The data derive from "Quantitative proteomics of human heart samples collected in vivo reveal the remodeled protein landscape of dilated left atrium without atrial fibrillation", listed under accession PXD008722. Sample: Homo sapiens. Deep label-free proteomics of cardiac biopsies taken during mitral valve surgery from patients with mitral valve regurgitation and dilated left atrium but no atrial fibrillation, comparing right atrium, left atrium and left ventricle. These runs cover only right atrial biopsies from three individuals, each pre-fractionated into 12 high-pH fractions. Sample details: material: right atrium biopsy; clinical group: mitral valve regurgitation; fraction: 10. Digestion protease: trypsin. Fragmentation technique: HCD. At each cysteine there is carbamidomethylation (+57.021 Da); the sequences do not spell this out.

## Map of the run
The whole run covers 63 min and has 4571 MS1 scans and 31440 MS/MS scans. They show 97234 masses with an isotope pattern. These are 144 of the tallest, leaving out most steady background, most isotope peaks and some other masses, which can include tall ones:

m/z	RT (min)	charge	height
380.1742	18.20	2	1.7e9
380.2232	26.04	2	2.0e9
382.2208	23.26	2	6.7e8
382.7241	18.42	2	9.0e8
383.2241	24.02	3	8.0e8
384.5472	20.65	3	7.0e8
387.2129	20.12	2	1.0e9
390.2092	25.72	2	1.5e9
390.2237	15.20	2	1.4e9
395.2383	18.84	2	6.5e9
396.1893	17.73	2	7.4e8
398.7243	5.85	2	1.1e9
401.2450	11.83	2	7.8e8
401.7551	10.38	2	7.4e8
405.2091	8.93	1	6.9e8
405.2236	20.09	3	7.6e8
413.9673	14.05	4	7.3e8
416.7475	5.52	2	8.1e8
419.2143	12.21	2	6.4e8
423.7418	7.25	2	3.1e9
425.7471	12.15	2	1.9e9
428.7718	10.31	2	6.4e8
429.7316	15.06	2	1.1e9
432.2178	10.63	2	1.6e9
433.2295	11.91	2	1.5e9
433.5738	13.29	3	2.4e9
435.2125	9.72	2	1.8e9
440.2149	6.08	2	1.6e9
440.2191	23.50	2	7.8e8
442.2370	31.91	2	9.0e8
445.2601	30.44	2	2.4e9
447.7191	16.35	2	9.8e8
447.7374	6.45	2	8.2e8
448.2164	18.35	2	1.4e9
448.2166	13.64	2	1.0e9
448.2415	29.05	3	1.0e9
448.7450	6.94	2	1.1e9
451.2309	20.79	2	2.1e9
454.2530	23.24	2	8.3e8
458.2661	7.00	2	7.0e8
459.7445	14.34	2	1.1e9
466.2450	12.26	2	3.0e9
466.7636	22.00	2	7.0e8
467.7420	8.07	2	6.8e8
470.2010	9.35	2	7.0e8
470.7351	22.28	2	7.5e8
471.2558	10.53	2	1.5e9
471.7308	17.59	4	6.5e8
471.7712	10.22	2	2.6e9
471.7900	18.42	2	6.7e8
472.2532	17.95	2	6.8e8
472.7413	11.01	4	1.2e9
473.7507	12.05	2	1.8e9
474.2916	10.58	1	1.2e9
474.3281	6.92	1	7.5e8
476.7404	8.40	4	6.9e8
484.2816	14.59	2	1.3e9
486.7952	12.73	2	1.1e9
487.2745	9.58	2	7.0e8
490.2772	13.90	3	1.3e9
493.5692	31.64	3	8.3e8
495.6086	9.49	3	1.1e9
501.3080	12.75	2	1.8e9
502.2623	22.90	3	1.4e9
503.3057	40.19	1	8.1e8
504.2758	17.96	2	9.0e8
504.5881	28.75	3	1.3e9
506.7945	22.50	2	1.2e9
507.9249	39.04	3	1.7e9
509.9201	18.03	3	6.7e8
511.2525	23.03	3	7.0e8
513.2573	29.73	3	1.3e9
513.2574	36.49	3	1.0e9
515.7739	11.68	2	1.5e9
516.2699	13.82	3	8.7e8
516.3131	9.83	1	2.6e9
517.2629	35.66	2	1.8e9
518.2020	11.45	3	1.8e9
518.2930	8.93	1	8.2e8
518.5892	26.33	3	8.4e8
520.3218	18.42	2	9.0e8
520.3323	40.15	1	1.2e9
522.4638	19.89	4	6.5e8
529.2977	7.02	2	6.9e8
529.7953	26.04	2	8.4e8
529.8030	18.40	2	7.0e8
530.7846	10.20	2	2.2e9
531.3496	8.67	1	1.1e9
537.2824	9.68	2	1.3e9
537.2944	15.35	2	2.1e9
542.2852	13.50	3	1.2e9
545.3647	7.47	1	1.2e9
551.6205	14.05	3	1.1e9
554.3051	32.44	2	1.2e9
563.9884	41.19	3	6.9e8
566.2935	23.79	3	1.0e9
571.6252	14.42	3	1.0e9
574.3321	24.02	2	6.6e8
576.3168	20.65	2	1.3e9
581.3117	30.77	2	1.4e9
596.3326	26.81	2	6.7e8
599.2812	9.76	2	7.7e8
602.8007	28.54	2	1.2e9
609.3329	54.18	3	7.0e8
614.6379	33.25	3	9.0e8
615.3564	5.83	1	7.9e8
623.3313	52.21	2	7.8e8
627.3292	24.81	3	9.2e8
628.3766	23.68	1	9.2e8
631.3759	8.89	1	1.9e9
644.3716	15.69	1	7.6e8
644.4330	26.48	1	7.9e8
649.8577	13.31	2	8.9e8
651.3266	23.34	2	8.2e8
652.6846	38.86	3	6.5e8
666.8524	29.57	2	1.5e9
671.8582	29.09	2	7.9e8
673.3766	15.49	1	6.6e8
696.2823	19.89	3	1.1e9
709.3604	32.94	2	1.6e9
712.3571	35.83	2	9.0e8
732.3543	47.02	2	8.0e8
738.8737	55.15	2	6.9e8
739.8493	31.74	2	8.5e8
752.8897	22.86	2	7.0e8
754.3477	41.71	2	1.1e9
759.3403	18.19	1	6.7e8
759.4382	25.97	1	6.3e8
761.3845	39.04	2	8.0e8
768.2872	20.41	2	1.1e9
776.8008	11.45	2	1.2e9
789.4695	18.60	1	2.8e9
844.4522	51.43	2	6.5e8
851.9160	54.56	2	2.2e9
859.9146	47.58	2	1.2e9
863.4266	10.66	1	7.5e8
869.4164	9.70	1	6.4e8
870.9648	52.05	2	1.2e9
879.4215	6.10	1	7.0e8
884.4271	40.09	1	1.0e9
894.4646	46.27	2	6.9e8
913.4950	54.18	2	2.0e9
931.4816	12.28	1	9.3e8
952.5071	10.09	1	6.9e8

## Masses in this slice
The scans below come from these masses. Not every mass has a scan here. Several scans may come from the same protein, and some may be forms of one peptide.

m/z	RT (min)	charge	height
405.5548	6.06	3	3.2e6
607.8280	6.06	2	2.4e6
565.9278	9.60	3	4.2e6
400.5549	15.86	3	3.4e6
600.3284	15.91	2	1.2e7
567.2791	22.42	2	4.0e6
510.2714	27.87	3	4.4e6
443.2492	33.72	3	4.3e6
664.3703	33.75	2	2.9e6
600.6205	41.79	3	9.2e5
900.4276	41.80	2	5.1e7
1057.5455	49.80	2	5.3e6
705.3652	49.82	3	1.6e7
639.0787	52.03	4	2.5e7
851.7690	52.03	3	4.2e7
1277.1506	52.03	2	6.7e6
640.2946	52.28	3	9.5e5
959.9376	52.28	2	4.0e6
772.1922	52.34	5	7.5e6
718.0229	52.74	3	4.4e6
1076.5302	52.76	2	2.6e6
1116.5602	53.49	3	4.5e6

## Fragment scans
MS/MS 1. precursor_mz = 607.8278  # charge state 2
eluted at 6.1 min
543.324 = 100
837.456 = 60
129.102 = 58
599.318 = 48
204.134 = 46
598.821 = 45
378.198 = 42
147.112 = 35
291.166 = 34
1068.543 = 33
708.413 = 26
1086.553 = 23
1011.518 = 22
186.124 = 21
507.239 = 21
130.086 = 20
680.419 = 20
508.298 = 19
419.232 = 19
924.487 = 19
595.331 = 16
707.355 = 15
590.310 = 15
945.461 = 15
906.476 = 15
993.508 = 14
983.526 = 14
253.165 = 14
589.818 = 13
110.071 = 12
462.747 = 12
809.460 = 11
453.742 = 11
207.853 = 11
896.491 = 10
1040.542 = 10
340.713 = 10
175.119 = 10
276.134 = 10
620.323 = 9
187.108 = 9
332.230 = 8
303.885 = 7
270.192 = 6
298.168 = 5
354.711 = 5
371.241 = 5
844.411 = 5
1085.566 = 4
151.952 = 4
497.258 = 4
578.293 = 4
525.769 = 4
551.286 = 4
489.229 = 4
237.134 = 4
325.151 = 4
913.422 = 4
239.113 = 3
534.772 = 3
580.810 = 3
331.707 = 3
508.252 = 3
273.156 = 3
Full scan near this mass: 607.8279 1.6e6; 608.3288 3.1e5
Fragment ions: 147.112 -> y1 +K; 204.134 -> y2 +G; 291.166 -> y3 +S; 378.198 -> y4 +S; 507.239 -> y5 +E; 620.323 -> y6 +I; 707.355 -> y7 +S; 844.411 -> y8 +H; 945.461 -> y9 +T; 551.286 -> y10^2+ +R; 270.192 -> b2 +LR; 371.241 -> b3 +T; 508.298 -> b4 +H; 595.331 -> b5 +S; 298.168 -> b5^2+; 708.413 -> b6 +I; 354.711 -> b6^2+; 837.456 -> b7 +E; 419.232 -> b7^2+; 924.487 -> b8 +S; 462.747 -> b8^2+; 1011.518 -> b9 +S; 1068.543 -> b10 +G; 534.772 -> b10^2+; 129.102 -> y1-H2O; 130.086 -> y1-NH3; 186.124 -> y2-H2O; 187.108 -> y2-NH3; 273.156 -> y3-H2O; 489.229 -> y5-H2O; 253.165 -> b2-NH3; 906.476 -> b8-H2O; 453.742 -> b8-H2O^2+; 993.508 -> b9-H2O; 497.258 -> b9-H2O^2+; 525.769 -> b10-H2O^2+; 680.419 -> a6; 809.460 -> a7; 896.491 -> a8; 983.526 -> a9; 1040.542 -> a10; 598.821 -> prec-H2O^2+; 599.318 -> prec-NH3^2+; 239.113 -> int. TH; 110.071 -> imm H
Proposed peptides:
- LRTHSIESSGK (99%)
From: Dual specificity mitogen-activated protein kinase kinase 4 (MAP2K4, P45985)

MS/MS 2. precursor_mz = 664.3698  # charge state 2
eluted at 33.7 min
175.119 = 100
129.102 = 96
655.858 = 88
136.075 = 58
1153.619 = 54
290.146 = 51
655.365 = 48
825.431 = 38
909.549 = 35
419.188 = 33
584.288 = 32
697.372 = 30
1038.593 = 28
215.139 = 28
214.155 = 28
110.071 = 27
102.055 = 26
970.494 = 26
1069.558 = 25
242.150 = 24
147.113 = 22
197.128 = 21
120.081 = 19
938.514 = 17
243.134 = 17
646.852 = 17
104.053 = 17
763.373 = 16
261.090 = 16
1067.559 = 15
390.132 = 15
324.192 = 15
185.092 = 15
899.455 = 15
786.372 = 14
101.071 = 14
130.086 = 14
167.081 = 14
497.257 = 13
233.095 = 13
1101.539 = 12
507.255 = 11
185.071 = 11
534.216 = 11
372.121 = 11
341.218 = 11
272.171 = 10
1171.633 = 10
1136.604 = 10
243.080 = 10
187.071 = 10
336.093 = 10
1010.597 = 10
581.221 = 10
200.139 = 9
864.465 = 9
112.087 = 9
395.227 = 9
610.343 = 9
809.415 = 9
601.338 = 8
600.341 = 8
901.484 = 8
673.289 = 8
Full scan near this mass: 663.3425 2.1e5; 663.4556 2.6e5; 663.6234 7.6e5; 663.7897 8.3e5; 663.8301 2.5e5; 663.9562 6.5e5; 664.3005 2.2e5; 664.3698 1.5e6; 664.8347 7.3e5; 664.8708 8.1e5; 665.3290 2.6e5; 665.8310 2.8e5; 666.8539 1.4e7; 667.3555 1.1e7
Fragment ions: 175.119 -> y1 +R; 290.146 -> y2 +D; 419.188 -> y3 +E; 534.216 -> y4 +D; 600.341 -> y10^2+; 242.150 -> b2 +QL; 341.218 -> b3 +V; 909.549 -> b8; 1038.593 -> b9 +E; 1153.619 -> b10 +D; 673.289 -> y5-NH3; 786.372 -> y6-NH3; 899.455 -> y7-NH3; 970.494 -> y8-NH3; 1069.558 -> y9-NH3; 324.192 -> b3-NH3; 395.227 -> b4-NH3; 101.071 -> a1; 214.155 -> a2; 1010.597 -> a9; 655.365 -> prec-H2O^2+; 655.858 -> prec-NH3^2+; 102.055 -> imm E; 112.087 -> imm R-NH3
Proposed peptides:
- QLVALLRDEDR (99%)
From: Epsin-1 (EPN1, Q9Y6I3)

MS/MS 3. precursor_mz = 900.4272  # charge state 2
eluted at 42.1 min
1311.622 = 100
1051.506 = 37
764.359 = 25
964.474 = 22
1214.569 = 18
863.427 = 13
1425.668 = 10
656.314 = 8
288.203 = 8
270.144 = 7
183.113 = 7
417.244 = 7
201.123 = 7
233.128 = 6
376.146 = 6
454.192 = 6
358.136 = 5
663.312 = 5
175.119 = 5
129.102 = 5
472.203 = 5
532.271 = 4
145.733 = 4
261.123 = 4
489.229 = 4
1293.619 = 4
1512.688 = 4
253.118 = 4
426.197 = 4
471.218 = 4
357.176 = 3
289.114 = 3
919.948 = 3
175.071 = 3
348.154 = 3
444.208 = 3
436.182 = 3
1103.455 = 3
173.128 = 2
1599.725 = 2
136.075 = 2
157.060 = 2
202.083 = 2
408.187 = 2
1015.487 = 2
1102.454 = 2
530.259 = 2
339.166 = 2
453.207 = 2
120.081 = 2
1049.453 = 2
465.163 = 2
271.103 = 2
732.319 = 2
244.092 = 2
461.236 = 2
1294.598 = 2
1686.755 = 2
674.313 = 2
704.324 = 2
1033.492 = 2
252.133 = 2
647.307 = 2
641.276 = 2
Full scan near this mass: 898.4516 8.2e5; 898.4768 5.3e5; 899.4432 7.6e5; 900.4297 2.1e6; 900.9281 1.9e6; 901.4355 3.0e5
Fragment ions: 175.119 -> y1 +R; 288.203 -> y2 +L; 417.244 -> y3 +E; 532.271 -> y4 +D; 663.312 -> y5 +M; 764.359 -> y6 +T; 863.427 -> y7 +V; 964.474 -> y8 +T; 1051.506 -> y9 +S; 1214.569 -> y10 +Y; 1311.622 -> y11 +P; 656.314 -> y11^2+; 1425.668 -> y12 +N; 1512.688 -> y13 +S; 1599.725 -> y14 +S; 1686.755 -> y15 +S; 201.123 -> b2 +IS; 489.229 -> b5 +SSN; 1033.492 -> y9-H2O; 1293.619 -> y11-H2O; 1294.598 -> y11-NH3; 647.307 -> y11-H2O^2+; 704.324 -> y12-H2O^2+; 183.113 -> b2-H2O; 270.144 -> b3-H2O; 357.176 -> b4-H2O; 471.218 -> b5-H2O; 472.203 -> b5-NH3; 732.319 -> b7-NH3; 173.128 -> a2; 461.236 -> a5; 157.060 -> int. SS-H2O; 175.071 -> int. SS; 202.083 -> int. SN; 233.128 -> int. PY-CO; 261.123 -> int. PY; 271.103 -> int. SSN-H2O; 289.114 -> int. SSN; 348.154 -> int. PYS; 376.146 -> int. SSSN; 136.075 -> imm Y
Proposed peptides:
- ISSSNPYSTVTMDELR (99%)
From: Alpha-actinin-2 (ACTN2, P35609)

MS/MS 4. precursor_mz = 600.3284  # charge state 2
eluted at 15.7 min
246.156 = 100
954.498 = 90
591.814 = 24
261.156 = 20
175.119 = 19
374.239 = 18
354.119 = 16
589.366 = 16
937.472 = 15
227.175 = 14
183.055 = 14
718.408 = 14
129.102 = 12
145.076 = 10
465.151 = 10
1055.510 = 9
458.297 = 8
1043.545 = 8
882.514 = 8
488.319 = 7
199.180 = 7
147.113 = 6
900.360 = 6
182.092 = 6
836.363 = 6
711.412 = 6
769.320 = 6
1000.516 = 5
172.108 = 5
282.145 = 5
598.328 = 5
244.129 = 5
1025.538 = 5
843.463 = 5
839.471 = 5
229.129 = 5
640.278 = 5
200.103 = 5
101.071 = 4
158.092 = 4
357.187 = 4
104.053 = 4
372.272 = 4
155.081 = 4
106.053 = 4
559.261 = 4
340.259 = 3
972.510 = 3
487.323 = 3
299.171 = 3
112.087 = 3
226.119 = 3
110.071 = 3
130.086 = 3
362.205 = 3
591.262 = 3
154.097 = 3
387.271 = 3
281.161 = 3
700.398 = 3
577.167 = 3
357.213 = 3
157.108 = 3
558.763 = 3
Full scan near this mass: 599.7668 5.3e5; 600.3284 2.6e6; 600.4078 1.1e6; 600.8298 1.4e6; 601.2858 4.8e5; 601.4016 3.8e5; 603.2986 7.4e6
Fragment ions: 175.119 -> y1 +R; 246.156 -> y2 +A; 843.463 -> y7; 972.510 -> y8 +E; 1043.545 -> y9 +A; 357.187 -> b3 +RAE; 598.328 -> b5 +QL; 711.412 -> b6 +L; 839.471 -> b7 +Q; 954.498 -> b8 +D; 1025.538 -> b9 +A; 157.108 -> y1-H2O; 158.092 -> y1-NH3; 229.129 -> y2-NH3; 937.472 -> b8-NH3; 591.814 -> prec-NH3^2+; 199.180 -> int. LL-CO; 227.175 -> int. LL; 101.071 -> imm Q; 112.087 -> imm R-NH3
Proposed peptides:
- RAEQLLQDAR (99%)
From: Laminin subunit beta-2 (LAMB2, P55268)

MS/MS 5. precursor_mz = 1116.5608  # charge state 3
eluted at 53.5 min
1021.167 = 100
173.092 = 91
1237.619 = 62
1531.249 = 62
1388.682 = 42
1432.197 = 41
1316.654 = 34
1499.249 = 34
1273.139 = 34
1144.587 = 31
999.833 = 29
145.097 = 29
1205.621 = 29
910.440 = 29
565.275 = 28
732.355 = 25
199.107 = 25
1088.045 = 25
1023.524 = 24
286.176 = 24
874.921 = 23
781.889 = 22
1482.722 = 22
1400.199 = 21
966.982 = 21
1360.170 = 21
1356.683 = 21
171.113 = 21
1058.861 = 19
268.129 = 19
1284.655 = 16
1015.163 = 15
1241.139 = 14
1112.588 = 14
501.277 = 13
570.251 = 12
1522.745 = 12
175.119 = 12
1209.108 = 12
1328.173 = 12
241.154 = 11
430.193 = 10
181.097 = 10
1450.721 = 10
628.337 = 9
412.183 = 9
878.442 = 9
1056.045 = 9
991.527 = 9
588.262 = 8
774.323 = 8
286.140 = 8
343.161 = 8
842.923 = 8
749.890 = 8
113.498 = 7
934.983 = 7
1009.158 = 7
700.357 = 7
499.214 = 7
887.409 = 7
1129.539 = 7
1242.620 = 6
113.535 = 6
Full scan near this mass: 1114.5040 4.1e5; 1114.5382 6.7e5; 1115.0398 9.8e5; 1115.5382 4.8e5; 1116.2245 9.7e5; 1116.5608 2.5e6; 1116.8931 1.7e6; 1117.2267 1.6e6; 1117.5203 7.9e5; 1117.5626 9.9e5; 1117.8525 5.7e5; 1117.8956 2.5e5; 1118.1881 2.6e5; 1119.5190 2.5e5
Fragment ions: 175.119 -> y1 +R; 565.275 -> y5; 732.355 -> y14^2+; 781.889 -> y15^2+ +V; 874.921 -> y17^2+ +GE; 910.440 -> y18^2+ +A; 966.982 -> y19^2+ +L; 1023.524 -> y20^2+ +L; 1088.045 -> y21^2+ +E; 1144.587 -> y22^2+ +L; 1209.108 -> y23^2+ +E; 1237.619 -> y24^2+ +G; 1273.139 -> y25^2+ +A; 1316.654 -> y26^2+ +S; 1360.170 -> y27^2+ +S; 1388.682 -> y28^2+ +G; 1432.197 -> y29^2+ +S; 1482.722 -> y30^2+ +T; 1531.249 -> y31^2+ +P; 1021.167 -> y31^3+; 1058.861 -> y32^3+ +L; 173.092 -> b2 +TA; 286.176 -> b3 +L; 501.277 -> y5-CH4SO; 700.357 -> y14-CH4SO^2+; 749.890 -> y15-CH4SO^2+; 842.923 -> y17-CH4SO^2+; 878.442 -> y18-CH4SO^2+; 934.983 -> y19-CH4SO^2+; 991.527 -> y20-CH4SO^2+; 1056.045 -> y21-CH4SO^2+; 1112.588 -> y22-CH4SO^2+; 1205.621 -> y24-CH4SO^2+; 1241.139 -> y25-CH4SO^2+; 1284.655 -> y26-CH4SO^2+; 1328.173 -> y27-CH4SO^2+; 1356.683 -> y28-CH4SO^2+; 1400.199 -> y29-CH4SO^2+; 1450.721 -> y30-CH4SO^2+; 1499.249 -> y31-CH4SO^2+; 1522.745 -> y31-NH3^2+; 145.097 -> a2; 171.113 -> int. PT-CO; 181.097 -> int. PT-H2O; 199.107 -> int. PT; 268.129 -> int. PTS-H2O; 286.140 -> int. PTS; 343.161 -> int. PTSG; 430.193 -> int. PTSGS
Proposed peptides:
- TALPTSGSSAGELELLAGEVPARSPGAFDM(ox)SGVR isolated at M+1 (95%)
From: Epsin-1 (EPN1, Q9Y6I3)

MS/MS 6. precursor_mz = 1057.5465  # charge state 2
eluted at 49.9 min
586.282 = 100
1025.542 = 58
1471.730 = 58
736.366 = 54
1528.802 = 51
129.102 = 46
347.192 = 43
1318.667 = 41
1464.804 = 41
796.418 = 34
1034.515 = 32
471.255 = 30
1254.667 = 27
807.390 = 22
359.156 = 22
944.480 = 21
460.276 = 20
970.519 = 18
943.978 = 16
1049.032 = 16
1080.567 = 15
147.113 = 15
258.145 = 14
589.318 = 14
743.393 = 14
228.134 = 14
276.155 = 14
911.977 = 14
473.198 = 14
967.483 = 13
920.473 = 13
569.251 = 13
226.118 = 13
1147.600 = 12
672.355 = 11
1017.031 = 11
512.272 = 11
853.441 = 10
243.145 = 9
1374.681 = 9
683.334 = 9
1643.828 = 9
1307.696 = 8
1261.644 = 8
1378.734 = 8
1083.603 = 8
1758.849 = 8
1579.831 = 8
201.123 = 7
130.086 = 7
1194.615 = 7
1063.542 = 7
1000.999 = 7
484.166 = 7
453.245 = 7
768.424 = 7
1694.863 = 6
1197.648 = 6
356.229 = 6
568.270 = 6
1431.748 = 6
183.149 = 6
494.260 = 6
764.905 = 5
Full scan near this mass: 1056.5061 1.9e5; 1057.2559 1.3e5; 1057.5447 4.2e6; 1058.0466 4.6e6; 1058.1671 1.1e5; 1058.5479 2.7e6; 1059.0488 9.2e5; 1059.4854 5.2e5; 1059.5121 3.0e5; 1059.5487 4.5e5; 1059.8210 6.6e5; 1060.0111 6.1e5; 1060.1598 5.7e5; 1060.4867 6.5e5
Fragment ions: 147.113 -> y1 +K; 276.155 -> y2 +E; 347.192 -> y3 +A; 460.276 -> y4 +I; 589.318 -> y5 +E; 807.390 -> y7 +AM(ox); 920.473 -> y8 +L; 1034.515 -> y9 +N; 1147.600 -> y10 +I; 1261.644 -> y11 +N; 1318.667 -> y12 +G; 1431.748 -> y13 +I; 1528.802 -> y14 +P; 764.905 -> y14^2+; 1643.828 -> y15 +D; 1758.849 -> y16 +D; 943.978 -> y17^2+ +K; 1000.999 -> y18^2+ +N; 228.134 -> b2 +LN; 356.229 -> b3 +K; 471.255 -> b4 +D; 586.282 -> b5 +D; 683.334 -> b6 +P; 796.418 -> b7 +I; 853.441 -> b8 +G; 967.483 -> b9 +N; 1080.567 -> b10 +I; 1194.615 -> b11 +N; 1307.696 -> b12 +L; 1378.734 -> b13 +A; 129.102 -> y1-H2O; 130.086 -> y1-NH3; 258.145 -> y2-H2O; 672.355 -> y6-CH4SO; 743.393 -> y7-CH4SO; 970.519 -> y9-CH4SO; 1083.603 -> y10-CH4SO; 1197.648 -> y11-CH4SO; 1254.667 -> y12-CH4SO; 1464.804 -> y14-CH4SO; 1579.831 -> y15-CH4SO; 1694.863 -> y16-CH4SO; 911.977 -> y17-CH4SO^2+; 453.245 -> b4-H2O; 568.270 -> b5-H2O; 569.251 -> b5-NH3; 1063.542 -> b10-NH3; 768.424 -> a7; 1025.542 -> prec-CH4SO^2+; 1049.032 -> prec-NH3^2+; 243.145 -> int. NK; 359.156 -> int. KDD; 473.198 -> int. NKDD; 944.480 -> y17^2+ 13C
Proposed peptides:
- LNKDDPIGNINLAM(ox)EIAEK (99%)
From: Alpha-actinin-2 (ACTN2, P35609)

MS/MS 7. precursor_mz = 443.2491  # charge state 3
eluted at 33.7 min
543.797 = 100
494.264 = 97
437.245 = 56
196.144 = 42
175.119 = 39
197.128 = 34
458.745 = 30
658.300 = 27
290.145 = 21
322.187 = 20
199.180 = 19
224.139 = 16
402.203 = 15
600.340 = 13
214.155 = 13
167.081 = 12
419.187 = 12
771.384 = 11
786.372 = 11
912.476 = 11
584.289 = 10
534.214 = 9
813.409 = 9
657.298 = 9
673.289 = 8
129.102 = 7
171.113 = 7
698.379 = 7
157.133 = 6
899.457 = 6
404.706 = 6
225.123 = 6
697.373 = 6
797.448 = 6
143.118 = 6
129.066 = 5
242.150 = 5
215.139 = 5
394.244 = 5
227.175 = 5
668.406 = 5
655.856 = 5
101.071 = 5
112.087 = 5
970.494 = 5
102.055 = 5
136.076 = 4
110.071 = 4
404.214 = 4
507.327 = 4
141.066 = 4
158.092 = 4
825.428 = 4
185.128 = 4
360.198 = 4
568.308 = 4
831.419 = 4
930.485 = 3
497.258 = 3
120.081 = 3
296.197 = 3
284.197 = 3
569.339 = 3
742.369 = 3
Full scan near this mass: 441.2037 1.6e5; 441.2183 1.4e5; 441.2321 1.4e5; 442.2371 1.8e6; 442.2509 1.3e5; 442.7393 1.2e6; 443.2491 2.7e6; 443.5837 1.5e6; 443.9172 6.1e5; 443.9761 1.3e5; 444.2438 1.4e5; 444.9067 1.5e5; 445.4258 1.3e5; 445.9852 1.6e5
Same neutral mass as scan 2, at another charge and at about the same time. Recurring here: scan 2's b2, y1, y2, y3, y4 and y10^2+.
Fragment ions: 175.119 -> y1 +R; 290.145 -> y2 +D; 419.187 -> y3 +E; 534.214 -> y4 +D; 402.203 -> y6^2+ +LR; 458.745 -> y7^2+ +L; 494.264 -> y8^2+ +A; 543.797 -> y9^2+ +V; 600.340 -> y10^2+ +L; 242.150 -> b2 +QL; 158.092 -> y1-NH3; 673.289 -> y5-NH3; 786.372 -> y6-NH3; 899.457 -> y7-NH3; 970.494 -> y8-NH3; 224.139 -> b2-H2O; 225.123 -> b2-NH3; 394.244 -> b4-H2O; 507.327 -> b5-H2O; 568.308 -> b10-H2O^2+; 101.071 -> a1; 214.155 -> a2; 437.245 -> prec-H2O^3+; 143.118 -> int. VA-CO; 157.133 -> int. AL-CO; 171.113 -> int. VA; 185.128 -> int. AL; 199.180 -> int. LL-CO; 227.175 -> int. LL; 284.197 -> int. LVA; 102.055 -> imm E; 112.087 -> imm R-NH3
Proposed peptides:
- QLVALLRDEDR (99%)
From: Epsin-1 (EPN1, Q9Y6I3)

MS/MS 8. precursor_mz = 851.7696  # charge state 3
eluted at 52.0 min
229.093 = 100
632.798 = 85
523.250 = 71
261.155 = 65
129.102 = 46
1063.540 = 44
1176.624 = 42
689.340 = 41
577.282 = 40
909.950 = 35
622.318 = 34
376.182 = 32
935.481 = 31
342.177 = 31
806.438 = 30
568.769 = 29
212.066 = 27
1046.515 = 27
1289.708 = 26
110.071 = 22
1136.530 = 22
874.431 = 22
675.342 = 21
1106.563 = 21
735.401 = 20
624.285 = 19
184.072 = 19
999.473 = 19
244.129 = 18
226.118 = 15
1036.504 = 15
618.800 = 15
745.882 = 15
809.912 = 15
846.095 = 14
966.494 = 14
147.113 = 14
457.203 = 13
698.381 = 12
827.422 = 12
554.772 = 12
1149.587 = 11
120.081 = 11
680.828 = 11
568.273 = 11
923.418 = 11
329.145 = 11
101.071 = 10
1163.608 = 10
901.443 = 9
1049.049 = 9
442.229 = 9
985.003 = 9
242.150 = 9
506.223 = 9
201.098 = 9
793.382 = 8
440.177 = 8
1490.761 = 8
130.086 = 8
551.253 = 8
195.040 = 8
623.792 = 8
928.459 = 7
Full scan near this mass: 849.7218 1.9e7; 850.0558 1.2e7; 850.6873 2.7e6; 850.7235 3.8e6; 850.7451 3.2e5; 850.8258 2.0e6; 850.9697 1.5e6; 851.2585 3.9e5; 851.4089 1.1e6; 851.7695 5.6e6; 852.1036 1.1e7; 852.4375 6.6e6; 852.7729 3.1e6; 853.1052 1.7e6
Fragment ions: 147.113 -> y1 +K; 261.155 -> y2 +N; 376.182 -> y3 +D; 523.250 -> y4 +F; 622.318 -> y5 +V; 735.401 -> y6 +L; 806.438 -> y7 +A; 935.481 -> y8 +E; 1063.540 -> y9 +Q; 1176.624 -> y10 +I; 1289.708 -> y11 +L; 928.459 -> y16^2+; 985.003 -> y17^2+ +L; 1049.049 -> y18^2+ +K; 1106.563 -> y19^2+ +D; 229.093 -> b2 +NN; 342.177 -> b3 +I; 457.203 -> b4 +D; 698.381 -> b6 +KL; 827.422 -> b7 +E; 999.473 -> b9 +GD; 1136.530 -> b10 +H; 568.769 -> b10^2+; 632.798 -> b11^2+ +Q; 689.340 -> b12^2+ +L; 1490.761 -> b13 +I; 745.882 -> b13^2+; 809.912 -> b14^2+ +Q; 874.431 -> b15^2+ +E; 909.950 -> b16^2+ +A; 966.494 -> b17^2+ +L; 129.102 -> y1-H2O; 130.086 -> y1-NH3; 244.129 -> y2-NH3; 506.223 -> y4-NH3; 1046.515 -> y9-NH3; 212.066 -> b2-NH3; 440.177 -> b4-NH3; 568.273 -> b5-NH3; 623.792 -> b11-H2O^2+; 624.285 -> b11-NH3^2+; 680.828 -> b12-NH3^2+; 901.443 -> b16-NH3^2+; 201.098 -> a2; 846.095 -> prec-NH3^3+; 242.150 -> int. QL; 329.145 -> int. QEA; 442.229 -> int. IQEA; 101.071 -> imm Q; 110.071 -> imm H; 120.081 -> imm F
Proposed peptides:
- NNIDKLEGDHQLIQEALVFDNK (99%)
From: Alpha-actinin-2 (ACTN2, P35609)

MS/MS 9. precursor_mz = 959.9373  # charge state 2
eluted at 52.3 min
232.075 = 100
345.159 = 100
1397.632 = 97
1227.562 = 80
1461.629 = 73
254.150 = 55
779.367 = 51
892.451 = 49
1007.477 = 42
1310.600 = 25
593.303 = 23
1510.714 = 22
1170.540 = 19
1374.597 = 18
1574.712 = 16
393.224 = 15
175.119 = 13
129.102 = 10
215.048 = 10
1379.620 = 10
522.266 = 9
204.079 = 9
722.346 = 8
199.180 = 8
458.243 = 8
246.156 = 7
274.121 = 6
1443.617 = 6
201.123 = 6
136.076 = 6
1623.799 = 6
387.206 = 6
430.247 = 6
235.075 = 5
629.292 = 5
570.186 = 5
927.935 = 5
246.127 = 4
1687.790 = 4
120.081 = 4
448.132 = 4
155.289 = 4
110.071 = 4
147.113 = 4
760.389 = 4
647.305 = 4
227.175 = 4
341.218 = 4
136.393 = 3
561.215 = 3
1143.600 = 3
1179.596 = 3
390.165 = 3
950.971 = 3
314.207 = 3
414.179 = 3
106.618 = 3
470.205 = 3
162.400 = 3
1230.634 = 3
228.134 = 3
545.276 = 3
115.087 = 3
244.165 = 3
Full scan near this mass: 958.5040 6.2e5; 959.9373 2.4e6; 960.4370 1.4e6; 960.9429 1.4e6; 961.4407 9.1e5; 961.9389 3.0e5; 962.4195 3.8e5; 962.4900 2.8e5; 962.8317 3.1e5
Fragment ions: 175.119 -> y1 +R; 246.156 -> y2 +A; 393.224 -> y3 +F; 522.266 -> y4 +E; 593.303 -> y5 +A; 722.346 -> y6 +E; 779.367 -> y7 +G; 892.451 -> y8 +L; 1007.477 -> y9 +D; 1170.540 -> y10 +Y; 1227.562 -> y11 +G; 1374.597 -> y12 +M(ox); 1461.629 -> y13 +S; 1574.712 -> y14 +I; 1687.790 -> y15 +L; 232.075 -> b2 +AC; 345.159 -> b3 +L; 458.243 -> b4 +I; 545.276 -> b5 +S; 1310.600 -> y12-CH4SO; 1397.632 -> y13-CH4SO; 1443.617 -> y13-H2O; 1510.714 -> y14-CH4SO; 1623.799 -> y15-CH4SO; 204.079 -> a2; 430.247 -> a4; 927.935 -> prec-CH4SO^2+; 199.180 -> int. LI-CO; 201.123 -> int. IS; 227.175 -> int. LI; 235.075 -> int. SM(ox); 246.127 -> int. CL-CO; 274.121 -> int. CL; 314.207 -> int. LIS; 387.206 -> int. CLI; 120.081 -> imm F; 136.076 -> imm Y
Proposed peptides:
- ACLISM(ox)GYDLGEAEFAR (99%)
From: Alpha-actinin-2 (ACTN2, P35609)

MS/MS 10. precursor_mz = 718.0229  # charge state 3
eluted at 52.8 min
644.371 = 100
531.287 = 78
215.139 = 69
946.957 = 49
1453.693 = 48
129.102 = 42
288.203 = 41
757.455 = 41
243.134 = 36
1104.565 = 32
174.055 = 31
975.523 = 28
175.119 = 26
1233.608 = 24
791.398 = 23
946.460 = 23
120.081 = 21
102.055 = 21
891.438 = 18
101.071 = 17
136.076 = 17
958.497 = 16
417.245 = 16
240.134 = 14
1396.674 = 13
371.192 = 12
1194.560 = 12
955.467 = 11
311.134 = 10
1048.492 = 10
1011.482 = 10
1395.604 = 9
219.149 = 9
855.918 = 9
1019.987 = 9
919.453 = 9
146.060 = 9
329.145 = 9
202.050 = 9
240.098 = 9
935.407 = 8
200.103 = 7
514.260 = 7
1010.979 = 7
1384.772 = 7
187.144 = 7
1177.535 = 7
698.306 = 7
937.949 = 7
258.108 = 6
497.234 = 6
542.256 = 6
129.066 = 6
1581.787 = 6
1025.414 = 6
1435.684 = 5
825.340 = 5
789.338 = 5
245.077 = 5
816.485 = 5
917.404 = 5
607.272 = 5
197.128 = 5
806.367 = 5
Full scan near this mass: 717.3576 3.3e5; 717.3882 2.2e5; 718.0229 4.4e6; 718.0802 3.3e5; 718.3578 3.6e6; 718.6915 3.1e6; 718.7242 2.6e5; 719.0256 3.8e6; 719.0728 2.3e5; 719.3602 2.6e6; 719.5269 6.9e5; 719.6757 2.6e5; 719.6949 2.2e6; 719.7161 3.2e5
Fragment ions: 175.119 -> y1 +R; 288.203 -> y2 +I; 417.245 -> y3 +E; 531.287 -> y4 +N; 644.371 -> y5 +L; 757.455 -> y6 +L; 975.523 -> y7 +W(diox); 1104.565 -> y8 +E; 1233.608 -> y9 +E; 1396.674 -> y10 +Y; 1453.693 -> y11 +G; 1581.787 -> y12 +K; 791.398 -> y12^2+; 855.918 -> y13^2+ +E; 891.438 -> y14^2+ +A; 955.467 -> y15^2+ +Q; 1019.987 -> y16^2+ +E; 243.134 -> b2 +LE; 371.192 -> b3 +Q; 919.453 -> b8; 1048.492 -> b9 +E; 1177.535 -> b10 +E; 1395.604 -> b11 +W(diox); 698.306 -> b11^2+; 514.260 -> y4-NH3; 958.497 -> y7-NH3; 1435.684 -> y11-H2O; 946.460 -> y15-H2O^2+; 946.957 -> y15-NH3^2+; 1010.979 -> y16-H2O^2+; 1011.482 -> y16-NH3^2+; 215.139 -> a2; 200.103 -> int. QA; 240.098 -> int. EQ-H2O; 258.108 -> int. EQ; 311.134 -> int. EQA-H2O; 329.145 -> int. EQA; 101.071 -> imm Q; 102.055 -> imm E; 136.076 -> imm Y
Proposed peptides:
- LEQAEKGYEEW(diox)LLNEIR (90%)
From: Alpha-actinin-2 (ACTN2, P35609) (or a close relative)

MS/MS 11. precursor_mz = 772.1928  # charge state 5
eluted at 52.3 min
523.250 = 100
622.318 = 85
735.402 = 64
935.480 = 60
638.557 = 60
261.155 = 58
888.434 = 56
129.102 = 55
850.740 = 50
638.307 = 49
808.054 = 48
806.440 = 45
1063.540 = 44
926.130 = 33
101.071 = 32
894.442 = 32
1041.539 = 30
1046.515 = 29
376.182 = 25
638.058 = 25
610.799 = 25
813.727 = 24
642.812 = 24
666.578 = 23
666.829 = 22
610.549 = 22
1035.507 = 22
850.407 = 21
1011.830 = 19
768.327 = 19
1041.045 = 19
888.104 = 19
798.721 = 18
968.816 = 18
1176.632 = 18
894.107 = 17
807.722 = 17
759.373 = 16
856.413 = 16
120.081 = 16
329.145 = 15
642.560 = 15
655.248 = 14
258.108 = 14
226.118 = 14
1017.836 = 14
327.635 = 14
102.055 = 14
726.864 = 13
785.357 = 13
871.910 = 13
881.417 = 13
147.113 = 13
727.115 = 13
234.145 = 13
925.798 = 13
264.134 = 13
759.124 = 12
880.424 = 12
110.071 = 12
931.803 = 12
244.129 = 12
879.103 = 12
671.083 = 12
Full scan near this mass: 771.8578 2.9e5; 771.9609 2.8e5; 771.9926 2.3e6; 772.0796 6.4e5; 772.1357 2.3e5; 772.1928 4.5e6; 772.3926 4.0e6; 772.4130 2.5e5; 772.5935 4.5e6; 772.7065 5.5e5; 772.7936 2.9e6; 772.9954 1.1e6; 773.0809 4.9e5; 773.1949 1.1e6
Fragment ions: 147.113 -> y1 +K; 261.155 -> y2 +N; 376.182 -> y3 +D; 523.250 -> y4 +F; 622.318 -> y5 +V; 735.402 -> y6 +L; 806.440 -> y7 +A; 935.480 -> y8 +E; 1063.540 -> y9 +Q; 1176.632 -> y10 +I; 785.357 -> b6; 880.424 -> b14^2+; 813.727 -> b20^3+; 856.413 -> b21^3+ +Q; 894.107 -> b22^3+ +L; 931.803 -> b23^3+ +I; 129.102 -> y1-H2O; 244.129 -> y2-NH3; 1046.515 -> y9-NH3; 655.248 -> b5-NH3; 327.635 -> b5-H2O^2+; 768.327 -> b6-NH3; 881.417 -> b7-NH3; 871.910 -> b14-NH3^2+; 101.071 -> a1; 264.134 -> a2; 258.108 -> int. QE; 329.145 -> int. QEA; 102.055 -> imm E; 110.071 -> imm H; 120.081 -> imm F; 894.442 -> b22^3+ 13C
Proposed peptides:
- QYEHNIINYKNNIDKLEGDHQLIQEALVFDNK isolated at M+1 (90%)
From: Alpha-actinin-2 (ACTN2, P35609)

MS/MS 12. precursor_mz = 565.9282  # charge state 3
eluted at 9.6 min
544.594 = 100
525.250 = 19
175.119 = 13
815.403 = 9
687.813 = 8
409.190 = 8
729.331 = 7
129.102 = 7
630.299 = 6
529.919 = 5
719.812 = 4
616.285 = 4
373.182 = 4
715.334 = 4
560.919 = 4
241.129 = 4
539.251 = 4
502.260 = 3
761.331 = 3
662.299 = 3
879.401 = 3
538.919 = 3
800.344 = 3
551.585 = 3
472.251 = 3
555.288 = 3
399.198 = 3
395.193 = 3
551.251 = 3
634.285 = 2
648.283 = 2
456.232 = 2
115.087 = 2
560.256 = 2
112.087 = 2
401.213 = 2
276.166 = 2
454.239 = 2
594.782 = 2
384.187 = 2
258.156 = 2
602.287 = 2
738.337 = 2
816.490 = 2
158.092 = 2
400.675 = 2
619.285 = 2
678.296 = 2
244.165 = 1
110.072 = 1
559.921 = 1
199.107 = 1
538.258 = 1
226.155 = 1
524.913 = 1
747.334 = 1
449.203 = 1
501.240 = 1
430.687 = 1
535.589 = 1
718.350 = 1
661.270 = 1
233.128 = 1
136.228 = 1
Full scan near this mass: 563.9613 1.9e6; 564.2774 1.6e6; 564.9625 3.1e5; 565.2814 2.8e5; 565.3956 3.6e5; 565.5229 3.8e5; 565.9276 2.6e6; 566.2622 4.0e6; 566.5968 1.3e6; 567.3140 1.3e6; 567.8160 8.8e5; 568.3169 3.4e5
Fragment ions: 175.119 -> y1 +R; 401.213 -> y3 +PE; 472.251 -> y4 +A; 619.285 -> y5 +M(ox); 879.401 -> y7 +PY; 662.299 -> y11^2+; 719.812 -> y12^2+ +D; 258.156 -> b2 +TR; 373.182 -> b3 +D; 501.240 -> b5 +AG; 661.270 -> b6 +C; 409.190 -> b7^2+ +R; 539.251 -> b9^2+ +PY; 648.283 -> b11^2+ +M(ox)A; 761.331 -> b13^2+ +PE; 158.092 -> y1-NH3; 384.187 -> y3-NH3; 454.239 -> y4-H2O; 555.288 -> y5-CH4SO; 718.350 -> y6-CH4SO; 815.403 -> y7-CH4SO; 630.299 -> y11-CH4SO^2+; 687.813 -> y12-CH4SO^2+; 241.129 -> b2-NH3; 800.344 -> b7-NH3; 400.675 -> b7-NH3^2+; 449.203 -> b8-NH3^2+; 544.594 -> prec-CH4SO^3+; 559.921 -> prec-H2O^3+; 560.256 -> prec-NH3^3+; 112.087 -> imm R-NH3
Proposed peptides:
- TRDAGCRPYM(ox)APER (99%)
From: Dual specificity mitogen-activated protein kinase kinase 4 (MAP2K4, P45985)

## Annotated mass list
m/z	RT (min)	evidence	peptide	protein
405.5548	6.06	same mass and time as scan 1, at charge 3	LRTHSIESSGK	MAP2K4
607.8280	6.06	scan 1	LRTHSIESSGK	MAP2K4
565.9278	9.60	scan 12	TRDAGCRPYM(ox)APER	MAP2K4
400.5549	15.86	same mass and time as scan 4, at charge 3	RAEQLLQDAR	LAMB2
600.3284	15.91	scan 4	RAEQLLQDAR	LAMB2
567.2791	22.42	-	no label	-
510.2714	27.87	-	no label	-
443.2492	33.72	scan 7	QLVALLRDEDR	EPN1
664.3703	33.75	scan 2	QLVALLRDEDR	EPN1
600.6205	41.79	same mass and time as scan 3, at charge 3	ISSSNPYSTVTMDELR	ACTN2
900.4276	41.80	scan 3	ISSSNPYSTVTMDELR	ACTN2
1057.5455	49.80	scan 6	LNKDDPIGNINLAM(ox)EIAEK	ACTN2
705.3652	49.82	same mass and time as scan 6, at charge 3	LNKDDPIGNINLAM(ox)EIAEK	ACTN2
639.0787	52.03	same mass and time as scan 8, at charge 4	NNIDKLEGDHQLIQEALVFDNK	ACTN2
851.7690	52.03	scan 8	NNIDKLEGDHQLIQEALVFDNK	ACTN2
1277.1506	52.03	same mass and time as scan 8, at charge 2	NNIDKLEGDHQLIQEALVFDNK	ACTN2
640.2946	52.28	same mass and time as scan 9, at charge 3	ACLISM(ox)GYDLGEAEFAR	ACTN2
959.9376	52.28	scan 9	ACLISM(ox)GYDLGEAEFAR	ACTN2
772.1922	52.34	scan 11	QYEHNIINYKNNIDKLEGDHQLIQEALVFDNK isolated at M+1	ACTN2
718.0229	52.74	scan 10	LEQAEKGYEEW(diox)LLNEIR	ACTN2 (or a close relative)
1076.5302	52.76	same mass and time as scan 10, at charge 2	LEQAEKGYEEW(diox)LLNEIR	ACTN2 (or a close relative)
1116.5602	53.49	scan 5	TALPTSGSSAGELELLAGEVPARSPGAFDM(ox)SGVR isolated at M+1	EPN1

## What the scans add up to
- Scans 1 and 12: 2 peptides of Dual specificity mitogen-activated protein kinase kinase 4 (MAP2K4, P45985). These scans cover residues 76-86 and 261-274 of its 399 residues.
- Scans 2, 5 and 7: 2 peptides of Epsin-1 (EPN1, Q9Y6I3). These scans cover residues 129-139 and 412-445 of its 576 residues.
- Scans 3, 6, 8, 9, 10 and 11: 6 peptides of Alpha-actinin-2 (ACTN2, P35609). These scans cover residues 203-221, 378-394, 593-608, 680-711 and 780-796 of its 894 residues. 1 of the peptides could also come from a close relative.